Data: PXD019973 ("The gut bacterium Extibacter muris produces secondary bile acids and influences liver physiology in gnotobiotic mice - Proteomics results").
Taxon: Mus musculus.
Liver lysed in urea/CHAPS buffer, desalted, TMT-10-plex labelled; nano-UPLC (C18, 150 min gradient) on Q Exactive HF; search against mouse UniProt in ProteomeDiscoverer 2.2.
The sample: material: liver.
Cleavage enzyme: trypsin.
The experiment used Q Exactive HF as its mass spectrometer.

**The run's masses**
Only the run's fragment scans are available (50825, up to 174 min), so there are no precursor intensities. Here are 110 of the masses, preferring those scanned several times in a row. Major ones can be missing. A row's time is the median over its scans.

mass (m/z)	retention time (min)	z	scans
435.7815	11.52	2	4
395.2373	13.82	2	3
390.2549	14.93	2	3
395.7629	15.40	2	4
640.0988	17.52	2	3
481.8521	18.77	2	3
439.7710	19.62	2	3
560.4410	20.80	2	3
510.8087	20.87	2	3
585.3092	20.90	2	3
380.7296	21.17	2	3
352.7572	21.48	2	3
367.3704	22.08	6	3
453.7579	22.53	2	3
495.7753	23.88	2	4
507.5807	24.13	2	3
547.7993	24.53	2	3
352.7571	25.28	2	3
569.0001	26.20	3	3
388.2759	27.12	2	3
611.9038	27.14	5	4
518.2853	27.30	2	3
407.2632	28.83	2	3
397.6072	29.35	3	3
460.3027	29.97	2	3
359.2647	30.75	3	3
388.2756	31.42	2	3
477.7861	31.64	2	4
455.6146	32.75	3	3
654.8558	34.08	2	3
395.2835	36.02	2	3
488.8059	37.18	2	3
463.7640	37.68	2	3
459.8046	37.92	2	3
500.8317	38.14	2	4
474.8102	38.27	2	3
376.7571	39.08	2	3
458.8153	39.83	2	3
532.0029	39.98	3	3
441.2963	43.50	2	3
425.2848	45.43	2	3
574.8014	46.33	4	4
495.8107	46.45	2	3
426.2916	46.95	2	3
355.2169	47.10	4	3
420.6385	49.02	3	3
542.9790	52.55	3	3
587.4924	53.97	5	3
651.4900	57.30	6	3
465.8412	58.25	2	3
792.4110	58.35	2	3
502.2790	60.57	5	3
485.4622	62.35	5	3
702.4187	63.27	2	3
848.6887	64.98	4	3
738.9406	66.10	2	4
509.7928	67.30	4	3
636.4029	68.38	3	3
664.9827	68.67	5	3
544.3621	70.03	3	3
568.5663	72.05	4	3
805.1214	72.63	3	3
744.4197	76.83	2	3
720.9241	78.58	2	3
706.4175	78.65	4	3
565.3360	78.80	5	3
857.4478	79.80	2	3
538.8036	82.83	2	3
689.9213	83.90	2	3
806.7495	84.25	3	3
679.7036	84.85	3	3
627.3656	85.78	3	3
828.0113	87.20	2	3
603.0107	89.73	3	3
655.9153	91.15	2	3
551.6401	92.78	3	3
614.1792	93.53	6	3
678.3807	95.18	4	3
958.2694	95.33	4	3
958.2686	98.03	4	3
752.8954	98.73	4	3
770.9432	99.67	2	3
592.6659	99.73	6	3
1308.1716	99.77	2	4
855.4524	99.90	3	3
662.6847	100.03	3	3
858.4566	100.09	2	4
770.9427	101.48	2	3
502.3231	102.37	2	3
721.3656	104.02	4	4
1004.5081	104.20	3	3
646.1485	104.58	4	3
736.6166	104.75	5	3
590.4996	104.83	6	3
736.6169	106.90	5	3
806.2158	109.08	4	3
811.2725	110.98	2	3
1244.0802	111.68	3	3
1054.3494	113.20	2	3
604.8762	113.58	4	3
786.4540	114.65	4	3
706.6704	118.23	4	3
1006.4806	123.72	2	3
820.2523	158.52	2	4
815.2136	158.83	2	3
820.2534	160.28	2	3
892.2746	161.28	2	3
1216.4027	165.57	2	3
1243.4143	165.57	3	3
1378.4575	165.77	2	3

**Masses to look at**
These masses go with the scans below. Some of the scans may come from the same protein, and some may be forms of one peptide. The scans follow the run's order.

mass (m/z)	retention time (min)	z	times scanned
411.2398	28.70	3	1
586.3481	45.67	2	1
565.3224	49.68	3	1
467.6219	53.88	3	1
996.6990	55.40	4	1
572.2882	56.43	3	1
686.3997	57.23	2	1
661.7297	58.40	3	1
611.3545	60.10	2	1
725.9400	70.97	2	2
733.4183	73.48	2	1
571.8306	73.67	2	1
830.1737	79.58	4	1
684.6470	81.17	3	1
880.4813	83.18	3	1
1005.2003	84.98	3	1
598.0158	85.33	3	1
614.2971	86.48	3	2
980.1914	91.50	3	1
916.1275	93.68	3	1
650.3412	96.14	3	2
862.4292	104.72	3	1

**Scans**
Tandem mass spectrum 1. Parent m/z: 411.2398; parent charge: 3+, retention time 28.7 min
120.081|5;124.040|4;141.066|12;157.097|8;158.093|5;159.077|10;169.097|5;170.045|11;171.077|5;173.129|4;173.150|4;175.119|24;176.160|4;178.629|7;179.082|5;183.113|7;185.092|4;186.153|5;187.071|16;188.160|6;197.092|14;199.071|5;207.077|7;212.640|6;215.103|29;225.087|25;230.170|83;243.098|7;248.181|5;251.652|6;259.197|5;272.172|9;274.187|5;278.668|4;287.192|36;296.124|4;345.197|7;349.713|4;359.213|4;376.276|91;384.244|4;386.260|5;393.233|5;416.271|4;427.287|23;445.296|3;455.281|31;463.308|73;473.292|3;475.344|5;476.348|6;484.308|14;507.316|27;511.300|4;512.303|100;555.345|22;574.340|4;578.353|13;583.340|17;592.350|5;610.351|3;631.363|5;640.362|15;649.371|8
Ions assigned: 376.276 y1, 463.308 y2, 592.350 y3, 649.371 y4, 287.192 b1, 384.244 b2, 455.281 b3, 512.303 b4, 583.340 b5, 640.362 b6, 445.296 y2-H2O, 574.340 y3-H2O, 631.363 y4-H2O, 259.197 a1, 427.287 a3, 484.308 a4, 555.345 a5, 159.077 internal GE-CO, 169.097 internal PA, 187.071 internal GE, 230.170 cleaved tag
Top hit: (tmt)-GPAGAGESK(tmt) [99%]

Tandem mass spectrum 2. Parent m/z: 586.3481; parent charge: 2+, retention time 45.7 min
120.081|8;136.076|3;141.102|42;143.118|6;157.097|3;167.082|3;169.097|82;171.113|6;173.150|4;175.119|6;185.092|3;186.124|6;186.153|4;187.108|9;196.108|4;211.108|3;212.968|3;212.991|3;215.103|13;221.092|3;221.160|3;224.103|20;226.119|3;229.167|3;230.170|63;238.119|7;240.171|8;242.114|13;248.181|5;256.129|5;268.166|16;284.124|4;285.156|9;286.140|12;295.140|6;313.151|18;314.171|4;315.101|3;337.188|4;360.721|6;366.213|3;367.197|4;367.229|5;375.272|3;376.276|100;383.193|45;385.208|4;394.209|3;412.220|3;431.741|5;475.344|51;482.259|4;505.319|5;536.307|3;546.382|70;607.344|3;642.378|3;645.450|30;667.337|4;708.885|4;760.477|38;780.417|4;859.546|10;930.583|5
Ions assigned: 376.276 y1, 475.344 y2, 546.382 y3, 645.450 y4, 760.477 y5, 859.546 y6, 930.583 y7, 242.114 b3, 313.151 b4, 412.220 b5, 505.319 y8-H2O^2, 224.103 b3-H2O, 295.140 b4-H2O, 394.209 b5-H2O, 285.156 a4, 141.102 internal PA-CO, 143.118 internal AV-CO, 157.097 internal SP-CO, 167.082 internal SP-H2O, 169.097 internal PA, 171.113 internal AV, 185.092 internal SP, 187.108 internal VD-CO, 215.103 internal VD, 238.119 internal SPA-H2O, 256.129 internal SPA, 268.166 internal PAV, 286.140 internal AVD, 314.171 internal VDV, 383.193 internal PAVD, 385.208 internal AVDV, 482.259 internal PAVDV, 230.170 cleaved tag
Top hit: GSPAVDVAVK(tmt) [99%]

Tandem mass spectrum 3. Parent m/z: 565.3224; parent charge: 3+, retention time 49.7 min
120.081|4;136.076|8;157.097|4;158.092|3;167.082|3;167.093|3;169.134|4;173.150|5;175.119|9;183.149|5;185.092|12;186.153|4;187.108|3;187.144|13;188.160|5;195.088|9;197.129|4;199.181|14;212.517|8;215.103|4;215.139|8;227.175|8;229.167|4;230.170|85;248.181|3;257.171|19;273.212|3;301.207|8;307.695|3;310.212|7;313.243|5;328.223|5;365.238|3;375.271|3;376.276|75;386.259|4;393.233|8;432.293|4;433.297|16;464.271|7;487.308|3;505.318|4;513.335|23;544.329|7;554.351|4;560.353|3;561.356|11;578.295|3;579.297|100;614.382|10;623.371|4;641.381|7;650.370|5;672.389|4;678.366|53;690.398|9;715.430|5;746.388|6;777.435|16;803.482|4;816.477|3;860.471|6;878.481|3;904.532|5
Ions assigned: 376.276 y1, 513.335 y2, 257.171 y2^2, 614.382 y3, 307.695 y3^2, 715.430 y4, 816.477 y5, 393.233 b1, 464.271 b2, 579.297 b3, 678.366 b4, 777.435 b5, 878.481 b6, 860.471 b6-H2O, 365.238 a1, 650.370 a4, 187.108 internal DV-CO, 215.103 internal DV, 136.076 Y immonium, 230.170 cleaved tag
Top hit: (tmt)-YADVVTTTTHK(tmt) [99%]

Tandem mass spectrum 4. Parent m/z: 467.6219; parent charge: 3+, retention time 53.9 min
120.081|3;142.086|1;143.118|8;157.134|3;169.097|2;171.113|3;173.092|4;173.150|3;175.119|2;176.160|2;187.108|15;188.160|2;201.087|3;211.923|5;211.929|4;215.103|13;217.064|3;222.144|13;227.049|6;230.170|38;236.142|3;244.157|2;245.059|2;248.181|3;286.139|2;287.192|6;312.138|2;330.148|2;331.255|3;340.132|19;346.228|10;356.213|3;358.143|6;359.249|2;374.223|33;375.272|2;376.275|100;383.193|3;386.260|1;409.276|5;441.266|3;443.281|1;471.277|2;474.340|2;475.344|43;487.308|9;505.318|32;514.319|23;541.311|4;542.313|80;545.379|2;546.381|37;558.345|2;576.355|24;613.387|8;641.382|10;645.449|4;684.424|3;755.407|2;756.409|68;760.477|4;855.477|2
Against scan 2, the neutral mass is about 229.16 Da heavier. Shared peaks include that scan's y1, y2, y3, y4 and y5. Moved by the same mass: scan 2's b3 to 471.277, b4 to 542.313, b5 to 641.382.
Ions assigned: 376.275 y1, 475.344 y2, 546.381 y3, 645.449 y4, 760.477 y5, 514.319 y8^2, 287.192 b1, 374.223 b2, 471.277 b3, 542.313 b4, 641.382 b5, 756.409 b6, 855.477 b7, 359.249 y1-NH3, 505.318 y8-H2O^2, 356.213 b2-H2O, 346.228 a2, 443.281 a3, 613.387 a5, 143.118 internal AV-CO, 169.097 internal PA, 171.113 internal AV, 187.108 internal VD-CO, 215.103 internal VD, 286.139 internal AVD, 383.193 internal PAVD, 230.170 cleaved tag
Top hit: (tmt)-GSPAVDVAVK(tmt) [99%]

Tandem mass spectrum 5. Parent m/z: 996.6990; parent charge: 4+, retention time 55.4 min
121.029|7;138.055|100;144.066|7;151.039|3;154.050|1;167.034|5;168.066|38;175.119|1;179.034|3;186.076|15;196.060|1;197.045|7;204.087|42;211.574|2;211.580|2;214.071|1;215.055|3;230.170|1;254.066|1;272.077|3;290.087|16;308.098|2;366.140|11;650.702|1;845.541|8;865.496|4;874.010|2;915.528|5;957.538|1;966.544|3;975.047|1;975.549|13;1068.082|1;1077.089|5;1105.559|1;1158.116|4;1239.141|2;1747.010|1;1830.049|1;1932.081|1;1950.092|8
Ions assigned: no ion series assigned
Top hit: not identified

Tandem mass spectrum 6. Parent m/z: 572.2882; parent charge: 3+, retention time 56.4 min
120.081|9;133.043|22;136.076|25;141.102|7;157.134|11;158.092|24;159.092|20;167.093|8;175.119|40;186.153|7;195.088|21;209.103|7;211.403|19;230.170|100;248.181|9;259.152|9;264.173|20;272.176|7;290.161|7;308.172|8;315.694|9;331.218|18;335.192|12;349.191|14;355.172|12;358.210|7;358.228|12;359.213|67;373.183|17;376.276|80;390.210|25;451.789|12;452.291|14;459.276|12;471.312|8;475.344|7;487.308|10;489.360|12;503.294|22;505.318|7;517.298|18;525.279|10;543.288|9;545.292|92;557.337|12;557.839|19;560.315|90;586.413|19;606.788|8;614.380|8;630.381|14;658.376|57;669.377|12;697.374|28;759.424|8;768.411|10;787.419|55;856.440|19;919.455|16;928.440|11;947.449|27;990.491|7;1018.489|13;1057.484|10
Ions assigned: 175.119 y1, 390.210 y4, 503.294 y5, 560.315 y6, 697.374 y7, 349.191 y7^2, 768.411 y8, 928.440 y9, 1057.484 y10, 359.213 b1, 545.292 b2, 658.376 b3, 787.419 b4, 947.449 b5, 1018.489 b6, 606.788 b8^2, 158.092 y1-NH3, 373.183 y4-NH3, 543.288 y6-NH3, 331.218 a1, 517.298 a2, 630.381 a3, 759.424 a4, 919.455 a5, 990.491 a6, 167.093 internal HG-CO, 195.088 internal HG, 209.103 internal AH, 308.172 internal HGI, 133.043 C(cam) immonium, 159.092 W immonium, 230.170 cleaved tag
Top hit: (tmt)-EWIEC(cam)AHGIGGTR [99%]

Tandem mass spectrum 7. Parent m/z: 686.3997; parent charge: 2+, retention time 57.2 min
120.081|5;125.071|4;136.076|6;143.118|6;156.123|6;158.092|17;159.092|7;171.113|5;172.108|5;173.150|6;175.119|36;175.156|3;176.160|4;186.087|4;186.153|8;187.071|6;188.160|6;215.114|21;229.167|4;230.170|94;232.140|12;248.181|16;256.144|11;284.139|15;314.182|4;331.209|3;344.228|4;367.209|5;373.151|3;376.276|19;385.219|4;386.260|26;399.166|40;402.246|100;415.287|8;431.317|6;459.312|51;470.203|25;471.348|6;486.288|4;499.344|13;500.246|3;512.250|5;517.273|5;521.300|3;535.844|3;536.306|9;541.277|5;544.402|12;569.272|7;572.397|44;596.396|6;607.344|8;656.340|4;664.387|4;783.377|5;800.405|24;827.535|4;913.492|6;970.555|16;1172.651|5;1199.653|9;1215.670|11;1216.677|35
Ions assigned: 175.119 y1, 232.140 y2, 331.209 y3, 402.246 y4, 517.273 y5, 800.405 y7, 913.492 y8, 459.312 b2, 572.397 b3, 970.555 b6, 521.300 b7^2, 158.092 y1-NH3, 215.114 y2-NH3, 314.182 y3-NH3, 385.219 y4-NH3, 500.246 y5-NH3, 783.377 y7-NH3, 431.317 a2, 544.402 a3, 143.118 internal AV-CO, 171.113 internal AV, 187.071 internal DA, 256.144 internal PW-CO, 284.139 internal PW, 373.151 internal WDA, 399.166 internal PWD, 470.203 internal PWDA, 471.348 internal K(tmt)L, 512.250 internal LPWD, 569.272 internal PWDAV, 159.092 W immonium, 230.170 cleaved tag
Top hit: TK(tmt)LPWDAVGR [99%]

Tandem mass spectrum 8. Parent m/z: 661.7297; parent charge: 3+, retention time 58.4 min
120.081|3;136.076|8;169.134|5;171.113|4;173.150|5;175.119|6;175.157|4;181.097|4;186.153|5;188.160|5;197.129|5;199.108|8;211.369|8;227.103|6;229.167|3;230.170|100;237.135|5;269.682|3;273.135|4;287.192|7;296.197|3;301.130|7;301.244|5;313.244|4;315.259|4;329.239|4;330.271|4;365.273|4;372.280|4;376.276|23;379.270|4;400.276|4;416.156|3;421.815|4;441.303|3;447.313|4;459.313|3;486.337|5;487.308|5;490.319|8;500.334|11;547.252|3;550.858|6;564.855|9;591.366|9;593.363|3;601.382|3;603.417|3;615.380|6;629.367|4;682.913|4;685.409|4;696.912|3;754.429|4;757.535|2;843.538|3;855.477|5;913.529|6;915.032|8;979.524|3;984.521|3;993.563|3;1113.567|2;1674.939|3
Ions assigned: 376.276 y1, 490.319 y2, 591.366 y3, 754.429 y4, 855.477 y5, 984.521 y6, 1113.567 y7, 287.192 b1, 400.276 b2, 757.535 b3, 379.270 b3^2, 500.334 b5^2, 564.855 b6^2, 615.380 b7^2, 696.912 b8^2, 372.280 a2, 136.076 Y immonium, 230.170 cleaved tag
Top hit: (tmt)-GLK(tmt)LEETYTNK(tmt) [99%]

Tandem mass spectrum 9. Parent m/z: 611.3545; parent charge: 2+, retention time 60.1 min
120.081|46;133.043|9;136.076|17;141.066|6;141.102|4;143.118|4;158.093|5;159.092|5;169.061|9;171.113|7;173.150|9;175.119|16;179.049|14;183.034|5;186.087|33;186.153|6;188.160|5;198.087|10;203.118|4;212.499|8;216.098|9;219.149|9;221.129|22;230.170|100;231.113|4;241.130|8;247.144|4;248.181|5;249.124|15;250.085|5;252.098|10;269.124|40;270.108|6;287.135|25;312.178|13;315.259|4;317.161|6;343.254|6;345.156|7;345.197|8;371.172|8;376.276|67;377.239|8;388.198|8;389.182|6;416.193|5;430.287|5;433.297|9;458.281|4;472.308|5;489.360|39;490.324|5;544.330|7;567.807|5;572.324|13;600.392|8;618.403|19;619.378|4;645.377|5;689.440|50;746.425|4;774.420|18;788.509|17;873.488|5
Ions assigned: 376.276 y1, 489.360 y2, 618.403 y3, 689.440 y4, 788.509 y5, 186.087 b2, 287.135 b3, 600.392 y3-H2O, 169.061 b2-NH3, 269.124 b3-H2O, 270.108 b3-NH3, 416.193 b4-H2O, 158.093 a2, 143.118 internal VA-CO, 171.113 internal VA, 198.087 internal NT-H2O, 216.098 internal NT, 219.149 internal FV-CO, 221.129 internal TF-CO, 231.113 internal TF-H2O, 247.144 internal FV, 249.124 internal TF, 120.081 F immonium, 230.170 cleaved tag
Top hit: ANTFVAELK(tmt) [99%]

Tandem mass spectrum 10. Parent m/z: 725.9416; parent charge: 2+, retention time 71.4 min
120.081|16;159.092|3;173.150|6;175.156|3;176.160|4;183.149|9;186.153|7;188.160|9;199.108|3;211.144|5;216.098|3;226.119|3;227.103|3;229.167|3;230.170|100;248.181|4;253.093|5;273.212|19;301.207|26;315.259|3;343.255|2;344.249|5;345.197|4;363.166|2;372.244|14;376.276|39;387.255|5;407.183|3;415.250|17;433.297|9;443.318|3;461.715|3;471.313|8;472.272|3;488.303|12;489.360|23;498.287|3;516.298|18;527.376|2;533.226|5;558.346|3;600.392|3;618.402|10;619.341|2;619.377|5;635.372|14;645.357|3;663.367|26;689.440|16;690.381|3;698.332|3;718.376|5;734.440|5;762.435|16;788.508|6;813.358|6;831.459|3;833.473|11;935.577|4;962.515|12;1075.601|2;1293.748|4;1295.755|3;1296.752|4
Compared with scan 9, this peptide measures about 229.17 Da heavier. The peaks in common include that scan's y1, y2, y3, y4 and y5. Moved by the same mass: scan 9's b3 to 516.298.
Ions assigned: 376.276 y1, 489.360 y2, 618.402 y3, 689.440 y4, 788.508 y5, 935.577 y6, 301.207 b1, 415.250 b2, 516.298 b3, 663.367 b4, 762.435 b5, 833.473 b6, 962.515 b7, 1075.601 b8, 600.392 y3-H2O, 498.287 b3-H2O, 645.357 b4-H2O, 273.212 a1, 387.255 a2, 488.303 a3, 635.372 a4, 734.440 a5, 216.098 internal NT, 363.166 internal NTF, 120.081 F immonium, 230.170 cleaved tag
Top hit: (tmt)-ANTFVAELK(tmt) [90%]
Likely interfering peptide: (tmt)-AAVSC(cam)LWGK(tmt) [z=2] - 372.244 b2, 433.297 y2, 471.313 b3, 558.346 b4, 619.377 y3, 718.376 b5, 831.459 b6

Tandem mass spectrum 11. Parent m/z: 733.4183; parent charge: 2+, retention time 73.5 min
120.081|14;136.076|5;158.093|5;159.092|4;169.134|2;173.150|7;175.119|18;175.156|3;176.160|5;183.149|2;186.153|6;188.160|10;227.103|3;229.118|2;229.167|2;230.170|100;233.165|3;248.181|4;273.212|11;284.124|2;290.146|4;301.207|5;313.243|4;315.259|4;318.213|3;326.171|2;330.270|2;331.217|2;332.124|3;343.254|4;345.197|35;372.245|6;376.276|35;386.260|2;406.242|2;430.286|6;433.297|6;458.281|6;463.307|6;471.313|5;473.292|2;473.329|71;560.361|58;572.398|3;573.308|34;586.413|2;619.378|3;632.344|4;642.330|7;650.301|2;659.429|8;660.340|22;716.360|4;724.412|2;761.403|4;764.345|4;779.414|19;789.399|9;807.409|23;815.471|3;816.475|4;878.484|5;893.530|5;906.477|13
Ions assigned: 376.276 y1, 463.307 y2, 560.361 y3, 659.429 y4, 893.530 y6, 345.197 b1, 458.281 b2, 573.308 b3, 660.340 b4, 807.409 b5, 906.477 b6, 642.330 b4-H2O, 789.399 b5-H2O, 430.286 a2, 632.344 a4, 779.414 a5, 878.484 a6, 724.412 precursor-H2O^2, 229.118 internal ID, 120.081 F immonium, 230.170 cleaved tag
Top hit: (tmt)-DIDSFVPSK(tmt) [99%]

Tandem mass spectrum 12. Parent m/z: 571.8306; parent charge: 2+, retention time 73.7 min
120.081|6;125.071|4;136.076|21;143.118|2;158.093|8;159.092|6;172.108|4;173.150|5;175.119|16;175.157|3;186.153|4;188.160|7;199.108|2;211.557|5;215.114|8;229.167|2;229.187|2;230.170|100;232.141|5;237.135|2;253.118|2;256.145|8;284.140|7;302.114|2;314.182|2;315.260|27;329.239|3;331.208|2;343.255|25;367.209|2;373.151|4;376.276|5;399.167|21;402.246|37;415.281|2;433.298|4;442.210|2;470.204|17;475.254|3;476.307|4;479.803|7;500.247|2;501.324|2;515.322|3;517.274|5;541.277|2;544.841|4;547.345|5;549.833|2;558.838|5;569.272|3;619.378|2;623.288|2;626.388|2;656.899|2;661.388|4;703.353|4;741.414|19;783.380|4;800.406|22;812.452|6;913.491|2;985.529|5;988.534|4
Compared with scan 7, the neutral mass is about 229.14 Da lighter. Shared peaks include that scan's y1, y2, y3, y4, y5 and y7. Moved by the same mass: that scan's b3 to 343.255 (b1 here), b6 to 741.414 (b4 here).
Ions assigned: 175.119 y1, 232.141 y2, 331.208 y3, 402.246 y4, 517.274 y5, 703.353 y6, 800.406 y7, 343.255 b1, 626.388 b3, 741.414 b4, 812.452 b5, 158.093 y1-NH3, 215.114 y2-NH3, 314.182 y3-NH3, 500.247 y5-NH3, 783.380 y7-NH3, 315.260 a1, 373.151 internal WDA, 399.167 internal PWD, 470.204 internal PWDA, 569.272 internal PWDAV, 159.092 W immonium, 230.170 cleaved tag
Top hit: (tmt)-LPWDAVGR [99%]

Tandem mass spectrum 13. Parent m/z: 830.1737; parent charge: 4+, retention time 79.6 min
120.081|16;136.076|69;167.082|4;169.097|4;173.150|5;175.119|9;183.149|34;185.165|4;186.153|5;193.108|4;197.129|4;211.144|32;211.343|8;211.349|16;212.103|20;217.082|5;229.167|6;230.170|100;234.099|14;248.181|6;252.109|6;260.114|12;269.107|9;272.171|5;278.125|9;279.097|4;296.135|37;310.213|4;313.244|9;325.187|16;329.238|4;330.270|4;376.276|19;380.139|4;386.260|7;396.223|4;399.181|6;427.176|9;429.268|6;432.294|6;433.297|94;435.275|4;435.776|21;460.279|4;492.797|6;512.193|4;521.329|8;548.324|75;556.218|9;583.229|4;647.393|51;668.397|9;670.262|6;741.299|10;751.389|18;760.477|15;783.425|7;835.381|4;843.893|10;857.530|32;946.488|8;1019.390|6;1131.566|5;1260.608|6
Ions assigned: 376.276 y1, 433.297 y2, 548.324 y3, 647.393 y4, 760.477 y5, 857.530 y6, 429.268 y6^2, 296.135 b3, 427.176 b4, 556.218 b5, 670.262 b6, 741.299 b7, 1019.390 b9, 843.893 b12^2, 278.125 b3-H2O, 835.381 b12-NH3^2, 399.181 a4, 183.149 internal PL-CO, 211.144 internal PL, 212.103 internal PN, 217.082 internal SE, 269.107 internal HM, 279.097 internal YD, 310.213 internal PLV, 325.187 internal PNL, 396.223 internal PNLA, 512.193 internal HMEN, 521.329 internal YK(tmt), 668.397 internal FYK(tmt), 783.425 internal DFYK(tmt), 120.081 F immonium, 136.076 Y immonium, 230.170 cleaved tag
Top hit: GTHMENAYDFYK(tmt)PNLASEYPLVDGK(tmt) [99%]

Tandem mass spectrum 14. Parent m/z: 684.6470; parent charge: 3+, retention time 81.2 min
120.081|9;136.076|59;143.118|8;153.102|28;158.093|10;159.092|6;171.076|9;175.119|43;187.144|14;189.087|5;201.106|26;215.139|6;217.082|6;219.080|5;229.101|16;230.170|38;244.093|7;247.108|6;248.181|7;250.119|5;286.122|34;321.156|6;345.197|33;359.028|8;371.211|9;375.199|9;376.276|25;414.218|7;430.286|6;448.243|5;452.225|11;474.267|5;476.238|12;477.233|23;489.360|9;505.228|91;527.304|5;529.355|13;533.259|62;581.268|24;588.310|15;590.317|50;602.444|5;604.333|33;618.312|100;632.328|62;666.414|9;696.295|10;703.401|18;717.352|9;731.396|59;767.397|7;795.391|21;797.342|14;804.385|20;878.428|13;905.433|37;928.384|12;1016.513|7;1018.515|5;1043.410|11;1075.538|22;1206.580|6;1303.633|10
Ions assigned: 175.119 y1, 452.225 y3, 581.268 y4, 696.295 y5, 797.342 y6, 928.384 y7, 1043.410 y8, 345.197 b1, 476.238 b2, 533.259 b3, 632.328 b4, 795.391 b5, 158.093 y1-NH3, 321.156 y2-NH3, 878.428 b6-H2O, 448.243 a2, 604.333 a4, 767.397 a5, 136.076 Y immonium, 230.170 cleaved tag
Top hit: (tmt)-DMGVYTLDMTDENYR [99%]

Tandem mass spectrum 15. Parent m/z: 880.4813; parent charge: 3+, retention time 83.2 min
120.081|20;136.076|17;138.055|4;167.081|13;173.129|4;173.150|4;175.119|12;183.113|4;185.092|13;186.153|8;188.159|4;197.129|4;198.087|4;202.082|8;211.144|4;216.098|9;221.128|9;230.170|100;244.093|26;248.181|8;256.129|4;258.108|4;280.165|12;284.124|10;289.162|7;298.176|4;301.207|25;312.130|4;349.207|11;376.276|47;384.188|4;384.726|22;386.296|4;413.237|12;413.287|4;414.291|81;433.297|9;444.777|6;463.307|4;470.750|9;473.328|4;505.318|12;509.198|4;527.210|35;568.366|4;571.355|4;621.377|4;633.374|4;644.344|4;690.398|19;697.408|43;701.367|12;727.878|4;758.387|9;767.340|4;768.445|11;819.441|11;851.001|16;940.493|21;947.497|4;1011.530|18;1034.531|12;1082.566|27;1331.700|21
Ions assigned: 376.276 y1, 505.318 y2, 633.374 y3, 690.398 y4, 819.441 y5, 947.497 y6, 1034.531 y7, 1331.700 y10, 301.207 b1, 414.291 b2, 568.366 b4, 697.408 b5, 768.445 b6, 940.493 b8, 1011.530 b9, 1082.566 b10, 386.296 a2, 167.081 internal PS-H2O, 185.092 internal PS, 198.087 internal SQ-H2O, 211.144 internal IP, 216.098 internal SQ, 244.093 internal AGD, 258.108 internal QE, 280.165 internal LPS-H2O, 284.124 internal PGE, 298.176 internal LPS, 527.210 internal PGEAGD, 230.170 cleaved tag
Top hit: (tmt)-AIPGEAGDAAILPSLSQEGQEK(tmt) [99%]

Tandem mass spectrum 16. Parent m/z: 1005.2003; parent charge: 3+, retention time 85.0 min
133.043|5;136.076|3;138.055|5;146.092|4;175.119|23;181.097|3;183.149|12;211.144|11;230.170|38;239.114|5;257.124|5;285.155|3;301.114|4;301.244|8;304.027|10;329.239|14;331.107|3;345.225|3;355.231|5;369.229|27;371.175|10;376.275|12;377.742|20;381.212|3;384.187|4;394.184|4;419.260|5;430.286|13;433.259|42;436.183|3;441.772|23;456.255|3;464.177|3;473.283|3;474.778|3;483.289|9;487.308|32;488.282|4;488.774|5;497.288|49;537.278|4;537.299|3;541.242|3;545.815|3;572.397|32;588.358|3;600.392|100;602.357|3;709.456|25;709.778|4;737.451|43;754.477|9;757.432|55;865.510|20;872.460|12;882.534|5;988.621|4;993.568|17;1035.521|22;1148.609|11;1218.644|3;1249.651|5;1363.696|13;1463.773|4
Ions assigned: 175.119 y1, 345.225 y3, 473.283 y4, 757.432 y7, 872.460 y8, 1035.521 y9, 1148.609 y10, 1249.651 y11, 1363.696 y12, 329.239 b1, 430.286 b2, 487.308 b3, 600.392 b4, 737.451 b5, 369.229 b5^2, 865.510 b6, 433.259 b6^2, 993.568 b7, 497.288 b7^2, 545.815 b8^2, 602.357 b9^2, 456.255 y4-NH3, 488.282 b7-H2O^2, 488.774 b7-NH3^2, 537.299 b8-NH3^2, 301.244 a1, 572.397 a4, 709.456 a5, 183.149 internal PL-CO, 211.144 internal PL, 257.124 internal QQ, 285.155 internal NAV, 301.114 internal DNA, 371.175 internal PLC(cam), 394.184 internal HQQ, 464.177 internal YDNA, 133.043 C(cam) immonium, 136.076 Y immonium, 230.170 cleaved tag
Top hit: (tmt)-VTGLHQQPLC(cam)TSVNTIYDNAVQGLR [99%]

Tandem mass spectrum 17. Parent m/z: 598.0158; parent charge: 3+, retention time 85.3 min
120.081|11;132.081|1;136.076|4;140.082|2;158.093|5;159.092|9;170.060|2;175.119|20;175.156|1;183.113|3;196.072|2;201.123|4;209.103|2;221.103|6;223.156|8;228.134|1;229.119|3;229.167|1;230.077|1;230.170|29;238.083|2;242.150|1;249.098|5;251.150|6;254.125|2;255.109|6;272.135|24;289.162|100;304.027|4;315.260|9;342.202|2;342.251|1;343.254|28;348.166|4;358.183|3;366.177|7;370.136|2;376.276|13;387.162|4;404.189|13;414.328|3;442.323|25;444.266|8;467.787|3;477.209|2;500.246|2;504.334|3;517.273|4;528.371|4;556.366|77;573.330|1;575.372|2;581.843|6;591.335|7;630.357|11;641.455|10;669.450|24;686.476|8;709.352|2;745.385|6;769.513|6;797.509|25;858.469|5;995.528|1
Ions assigned: 175.119 y1, 289.162 y2, 404.189 y3, 517.273 y4, 630.357 y5, 745.385 y6, 858.469 y7, 995.528 y8, 343.254 b1, 442.323 b2, 556.366 b3, 669.450 b4, 797.509 b5, 467.787 b6^2, 581.843 b8^2, 158.093 y1-NH3, 272.135 y2-NH3, 387.162 y3-NH3, 500.246 y4-NH3, 573.330 b8-NH3^2, 315.260 a1, 414.328 a2, 528.371 a3, 641.455 a4, 769.513 a5, 201.123 internal LD-CO, 223.156 internal HL-CO, 228.134 internal NL, 229.119 internal LD, 230.077 internal N(deam)N, 242.150 internal LQ, 251.150 internal HL, 342.202 internal LDL, 366.177 internal HLD, 230.170 cleaved tag
Top hit: (tmt)-LVNLQHLDLLN(deam)NR [99%]

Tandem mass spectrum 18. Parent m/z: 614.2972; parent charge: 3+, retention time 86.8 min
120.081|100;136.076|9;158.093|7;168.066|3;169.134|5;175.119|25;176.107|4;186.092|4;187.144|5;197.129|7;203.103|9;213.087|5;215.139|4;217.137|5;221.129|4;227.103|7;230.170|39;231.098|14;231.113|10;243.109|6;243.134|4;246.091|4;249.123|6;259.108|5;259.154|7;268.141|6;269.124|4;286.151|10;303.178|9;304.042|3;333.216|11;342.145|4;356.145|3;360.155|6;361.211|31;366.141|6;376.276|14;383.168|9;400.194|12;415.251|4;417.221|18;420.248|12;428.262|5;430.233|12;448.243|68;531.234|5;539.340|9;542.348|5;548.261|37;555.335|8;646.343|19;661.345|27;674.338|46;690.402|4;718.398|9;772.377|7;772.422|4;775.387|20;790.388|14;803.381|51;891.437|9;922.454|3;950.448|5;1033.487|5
Ions assigned: 175.119 y1, 303.178 y2, 417.221 y3, 548.261 y4, 661.345 y5, 790.388 y6, 891.437 y7, 361.211 b1, 448.243 b2, 674.338 b4, 803.381 b5, 950.448 b6, 158.093 y1-NH3, 286.151 y2-NH3, 400.194 y3-NH3, 531.234 y4-NH3, 772.377 y6-H2O, 430.233 b2-H2O, 1033.487 b7-H2O, 333.216 a1, 420.248 a2, 646.343 a4, 775.387 a5, 922.454 a6, 203.103 internal TE-CO, 213.087 internal TE-H2O, 215.139 internal EI-CO, 221.129 internal FT-CO, 227.103 internal PE, 231.098 internal TE, 231.113 internal FT-H2O, 243.109 internal NQ, 243.134 internal EI, 246.091 internal MN, 249.123 internal FT, 356.145 internal PEE, 120.081 F immonium, 230.170 cleaved tag
Top hit: (tmt)-MSPEEFTEIMNQR [99%]

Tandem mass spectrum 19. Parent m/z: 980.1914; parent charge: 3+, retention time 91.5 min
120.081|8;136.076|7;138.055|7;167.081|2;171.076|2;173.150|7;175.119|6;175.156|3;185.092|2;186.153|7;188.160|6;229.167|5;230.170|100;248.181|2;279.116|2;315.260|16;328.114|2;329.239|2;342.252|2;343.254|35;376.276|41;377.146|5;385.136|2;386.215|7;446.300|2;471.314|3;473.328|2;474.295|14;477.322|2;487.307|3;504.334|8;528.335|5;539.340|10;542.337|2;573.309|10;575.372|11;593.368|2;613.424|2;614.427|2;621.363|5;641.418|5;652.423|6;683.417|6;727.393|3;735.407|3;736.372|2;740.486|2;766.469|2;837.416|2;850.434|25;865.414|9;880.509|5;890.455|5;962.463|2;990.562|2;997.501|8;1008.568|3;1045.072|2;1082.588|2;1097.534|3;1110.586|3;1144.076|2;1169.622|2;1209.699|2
Ions assigned: 376.276 y1, 539.340 y2, 652.423 y3, 766.469 y4, 880.509 y5, 1008.568 y6, 683.417 y7^2, 1045.072 y14^2, 343.254 b1, 474.295 b2, 621.363 b3, 735.407 b4, 850.434 b5, 997.501 b6, 1110.586 b7, 1144.076 b16^2, 315.260 a1, 446.300 a2, 593.368 a3, 1082.588 a7, 279.116 internal MF, 377.146 internal FND, 120.081 F immonium, 136.076 Y immonium, 230.170 cleaved tag
Top hit: (tmt)-LMFNDFLSSSSDK(tmt)QNNLYK(tmt) [99%]

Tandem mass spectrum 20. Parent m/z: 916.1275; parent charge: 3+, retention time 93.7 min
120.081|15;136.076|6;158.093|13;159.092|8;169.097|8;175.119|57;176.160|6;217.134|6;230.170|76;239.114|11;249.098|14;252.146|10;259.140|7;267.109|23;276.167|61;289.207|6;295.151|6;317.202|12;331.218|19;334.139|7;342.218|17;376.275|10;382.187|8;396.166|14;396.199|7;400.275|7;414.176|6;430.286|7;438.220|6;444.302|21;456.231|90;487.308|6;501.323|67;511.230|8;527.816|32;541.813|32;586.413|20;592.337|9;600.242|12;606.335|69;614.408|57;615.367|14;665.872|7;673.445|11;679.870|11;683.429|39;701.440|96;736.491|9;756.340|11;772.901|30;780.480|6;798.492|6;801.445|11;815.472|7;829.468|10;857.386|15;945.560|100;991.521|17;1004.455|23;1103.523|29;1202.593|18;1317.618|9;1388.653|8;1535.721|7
Ions assigned: 175.119 y1, 456.231 y4, 756.340 y7, 857.386 y8, 1004.455 y9, 1103.523 y10, 1202.593 y11, 1317.618 y12, 1388.653 y13, 1535.721 y14, 331.218 b1, 444.302 b2, 501.323 b3, 614.408 b4, 701.440 b5, 798.492 b6, 945.560 b7, 541.813 b8^2, 606.335 b9^2, 679.870 b10^2, 772.901 b12^2, 158.093 y1-NH3, 295.151 y2-NH3, 438.220 y4-H2O, 683.429 b5-H2O, 780.480 b6-H2O, 586.413 a4, 673.445 a5, 239.114 internal HE-CO, 249.098 internal HE-H2O, 267.109 internal HE, 334.139 internal FAD, 382.187 internal PFH, 396.166 internal FHE-H2O, 414.176 internal FHE, 511.230 internal PFHE, 120.081 F immonium, 230.170 cleaved tag
Top hit: (tmt)-TLGISPFHEFADVVFTANDSGHR [99%]
Likely interfering peptide: (tmt)-SLGQWLQEEK(tmt)VPAIYGVDTR [z=3] - 276.167 y2, 430.286 b2, 487.308 b3, 615.367 b4, 801.445 b5, 991.521 y9

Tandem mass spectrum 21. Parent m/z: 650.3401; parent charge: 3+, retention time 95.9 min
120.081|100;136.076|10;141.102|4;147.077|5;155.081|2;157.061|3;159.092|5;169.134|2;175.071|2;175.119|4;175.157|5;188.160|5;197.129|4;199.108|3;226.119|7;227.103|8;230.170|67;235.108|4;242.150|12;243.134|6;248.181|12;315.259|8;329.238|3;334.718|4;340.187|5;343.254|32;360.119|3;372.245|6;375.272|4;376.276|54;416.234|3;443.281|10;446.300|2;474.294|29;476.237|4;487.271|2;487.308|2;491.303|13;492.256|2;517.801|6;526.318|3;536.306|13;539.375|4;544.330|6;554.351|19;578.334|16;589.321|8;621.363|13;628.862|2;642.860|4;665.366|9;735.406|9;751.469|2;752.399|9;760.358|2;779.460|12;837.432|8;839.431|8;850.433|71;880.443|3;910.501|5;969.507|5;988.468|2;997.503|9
Relative to scan 19, the neutral mass is about 989.55 Da lighter. The peaks in common include that scan's b1, b2, b3, b4, b5, b6 and y1.
Ions assigned: 376.276 y1, 491.303 y2, 578.334 y3, 665.366 y4, 752.399 y5, 839.431 y6, 343.254 b1, 474.294 b2, 621.363 b3, 735.406 b4, 850.433 b5, 997.503 b6, 315.259 a1, 446.300 a2, 969.507 a6, 147.077 internal SS-CO, 157.061 internal SS-H2O, 175.071 internal SS, 120.081 F immonium, 230.170 cleaved tag
Top hit: (tmt)-LMFNDFLSSSSDK(tmt) [99%]

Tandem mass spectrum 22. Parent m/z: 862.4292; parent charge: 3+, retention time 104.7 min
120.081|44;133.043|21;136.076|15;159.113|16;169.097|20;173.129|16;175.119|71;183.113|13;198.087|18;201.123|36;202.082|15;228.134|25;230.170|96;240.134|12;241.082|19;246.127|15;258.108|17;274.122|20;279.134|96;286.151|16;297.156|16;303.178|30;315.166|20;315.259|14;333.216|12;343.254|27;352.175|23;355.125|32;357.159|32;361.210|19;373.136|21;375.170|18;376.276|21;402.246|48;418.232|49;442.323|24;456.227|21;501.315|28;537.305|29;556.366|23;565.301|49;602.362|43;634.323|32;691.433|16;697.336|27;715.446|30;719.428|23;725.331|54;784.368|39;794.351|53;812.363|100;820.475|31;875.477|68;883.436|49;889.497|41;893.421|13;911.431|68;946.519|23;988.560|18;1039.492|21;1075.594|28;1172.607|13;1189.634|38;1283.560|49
Ions assigned: 175.119 y1, 303.178 y2, 402.246 y3, 501.315 y4, 602.362 y5, 715.446 y6, 875.477 y7, 988.560 y8, 1075.594 y9, 1189.634 y10, 361.210 b1, 418.232 b2, 565.301 b3, 725.331 b4, 812.363 b5, 911.431 b6, 1039.492 b7, 1283.560 b9, 286.151 y2-NH3, 1172.607 y10-NH3, 794.351 b5-H2O, 893.421 b6-H2O, 333.216 a1, 537.305 a3, 697.336 a4, 784.368 a5, 883.436 a6, 173.129 internal SL-CO, 183.113 internal SL-H2O, 201.123 internal SL, 202.082 internal NS, 228.134 internal VQ, 246.127 internal LC(cam)-CO, 258.108 internal QE, 274.122 internal LC(cam), 297.156 internal SVQ-H2O, 315.166 internal SVQ, 355.125 internal QED-H2O, 357.159 internal C(cam)LT-H2O, 373.136 internal QED, 375.170 internal C(cam)LT, 120.081 F immonium, 133.043 C(cam) immonium, 230.170 cleaved tag
Top hit: (tmt)-MGFC(cam)SVQEDINSLC(cam)LTVVQR [99%]

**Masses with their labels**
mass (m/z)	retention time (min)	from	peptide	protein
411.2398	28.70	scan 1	(tmt)-GPAGAGESK(tmt)	Ttr
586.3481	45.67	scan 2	GSPAVDVAVK(tmt)	Ttr
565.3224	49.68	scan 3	(tmt)-YADVVTTTTHK(tmt)	Shmt2
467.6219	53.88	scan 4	(tmt)-GSPAVDVAVK(tmt)	Ttr
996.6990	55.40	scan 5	unknown	-
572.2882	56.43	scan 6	(tmt)-EWIEC(cam)AHGIGGTR	Ndufs5
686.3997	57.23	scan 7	TK(tmt)LPWDAVGR	Hmgcs2
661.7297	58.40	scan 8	(tmt)-GLK(tmt)LEETYTNK(tmt)	Hmgcs2
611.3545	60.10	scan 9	ANTFVAELK(tmt)	Mdh2
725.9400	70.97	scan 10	(tmt)-ANTFVAELK(tmt)	Mdh2
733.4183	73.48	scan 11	(tmt)-DIDSFVPSK(tmt)	Dlat
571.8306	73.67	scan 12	(tmt)-LPWDAVGR	Hmgcs2
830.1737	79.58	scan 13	GTHMENAYDFYK(tmt)PNLASEYPLVDGK(tmt)	Hmgcs2
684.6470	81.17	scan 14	(tmt)-DMGVYTLDMTDENYR	Ceacam1
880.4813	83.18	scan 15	(tmt)-AIPGEAGDAAILPSLSQEGQEK(tmt)	Rmdn3
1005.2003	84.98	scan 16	(tmt)-VTGLHQQPLC(cam)TSVNTIYDNAVQGLR	Lrrc59
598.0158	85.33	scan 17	(tmt)-LVNLQHLDLLN(deam)NR	Lrrc59
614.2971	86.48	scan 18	(tmt)-MSPEEFTEIMNQR	Hmgcs2
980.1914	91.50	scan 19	(tmt)-LMFNDFLSSSSDK(tmt)QNNLYK(tmt)	Hmgcs2
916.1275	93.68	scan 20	(tmt)-TLGISPFHEFADVVFTANDSGHR	Ttr
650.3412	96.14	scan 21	(tmt)-LMFNDFLSSSSDK(tmt)	Hmgcs2
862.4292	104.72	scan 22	(tmt)-MGFC(cam)SVQEDINSLC(cam)LTVVQR	Hmgcs2

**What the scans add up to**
- Scans 1, 2, 4 and 20: 3 peptides of Transthyretin (Ttr, P07309). These scans cover residues 21-29, 42-51 and 101-123 of its 147 residues.
- Scans 7, 8, 12, 13, 18, 19, 21 and 22: 8 peptides of Hydroxymethylglutaryl-CoA synthase, mitochondrial (Hmgcs2, P54869). These scans cover residues 93-112, 117-126, 232-256, 315-333, 340-350 and 455-467 of its 508 residues.
- Scans 16 and 17: 2 peptides of Leucine-rich repeat-containing protein 59 (Lrrc59, Q922Q8). These scans cover residues 84-96 and 268-292 of its 307 residues.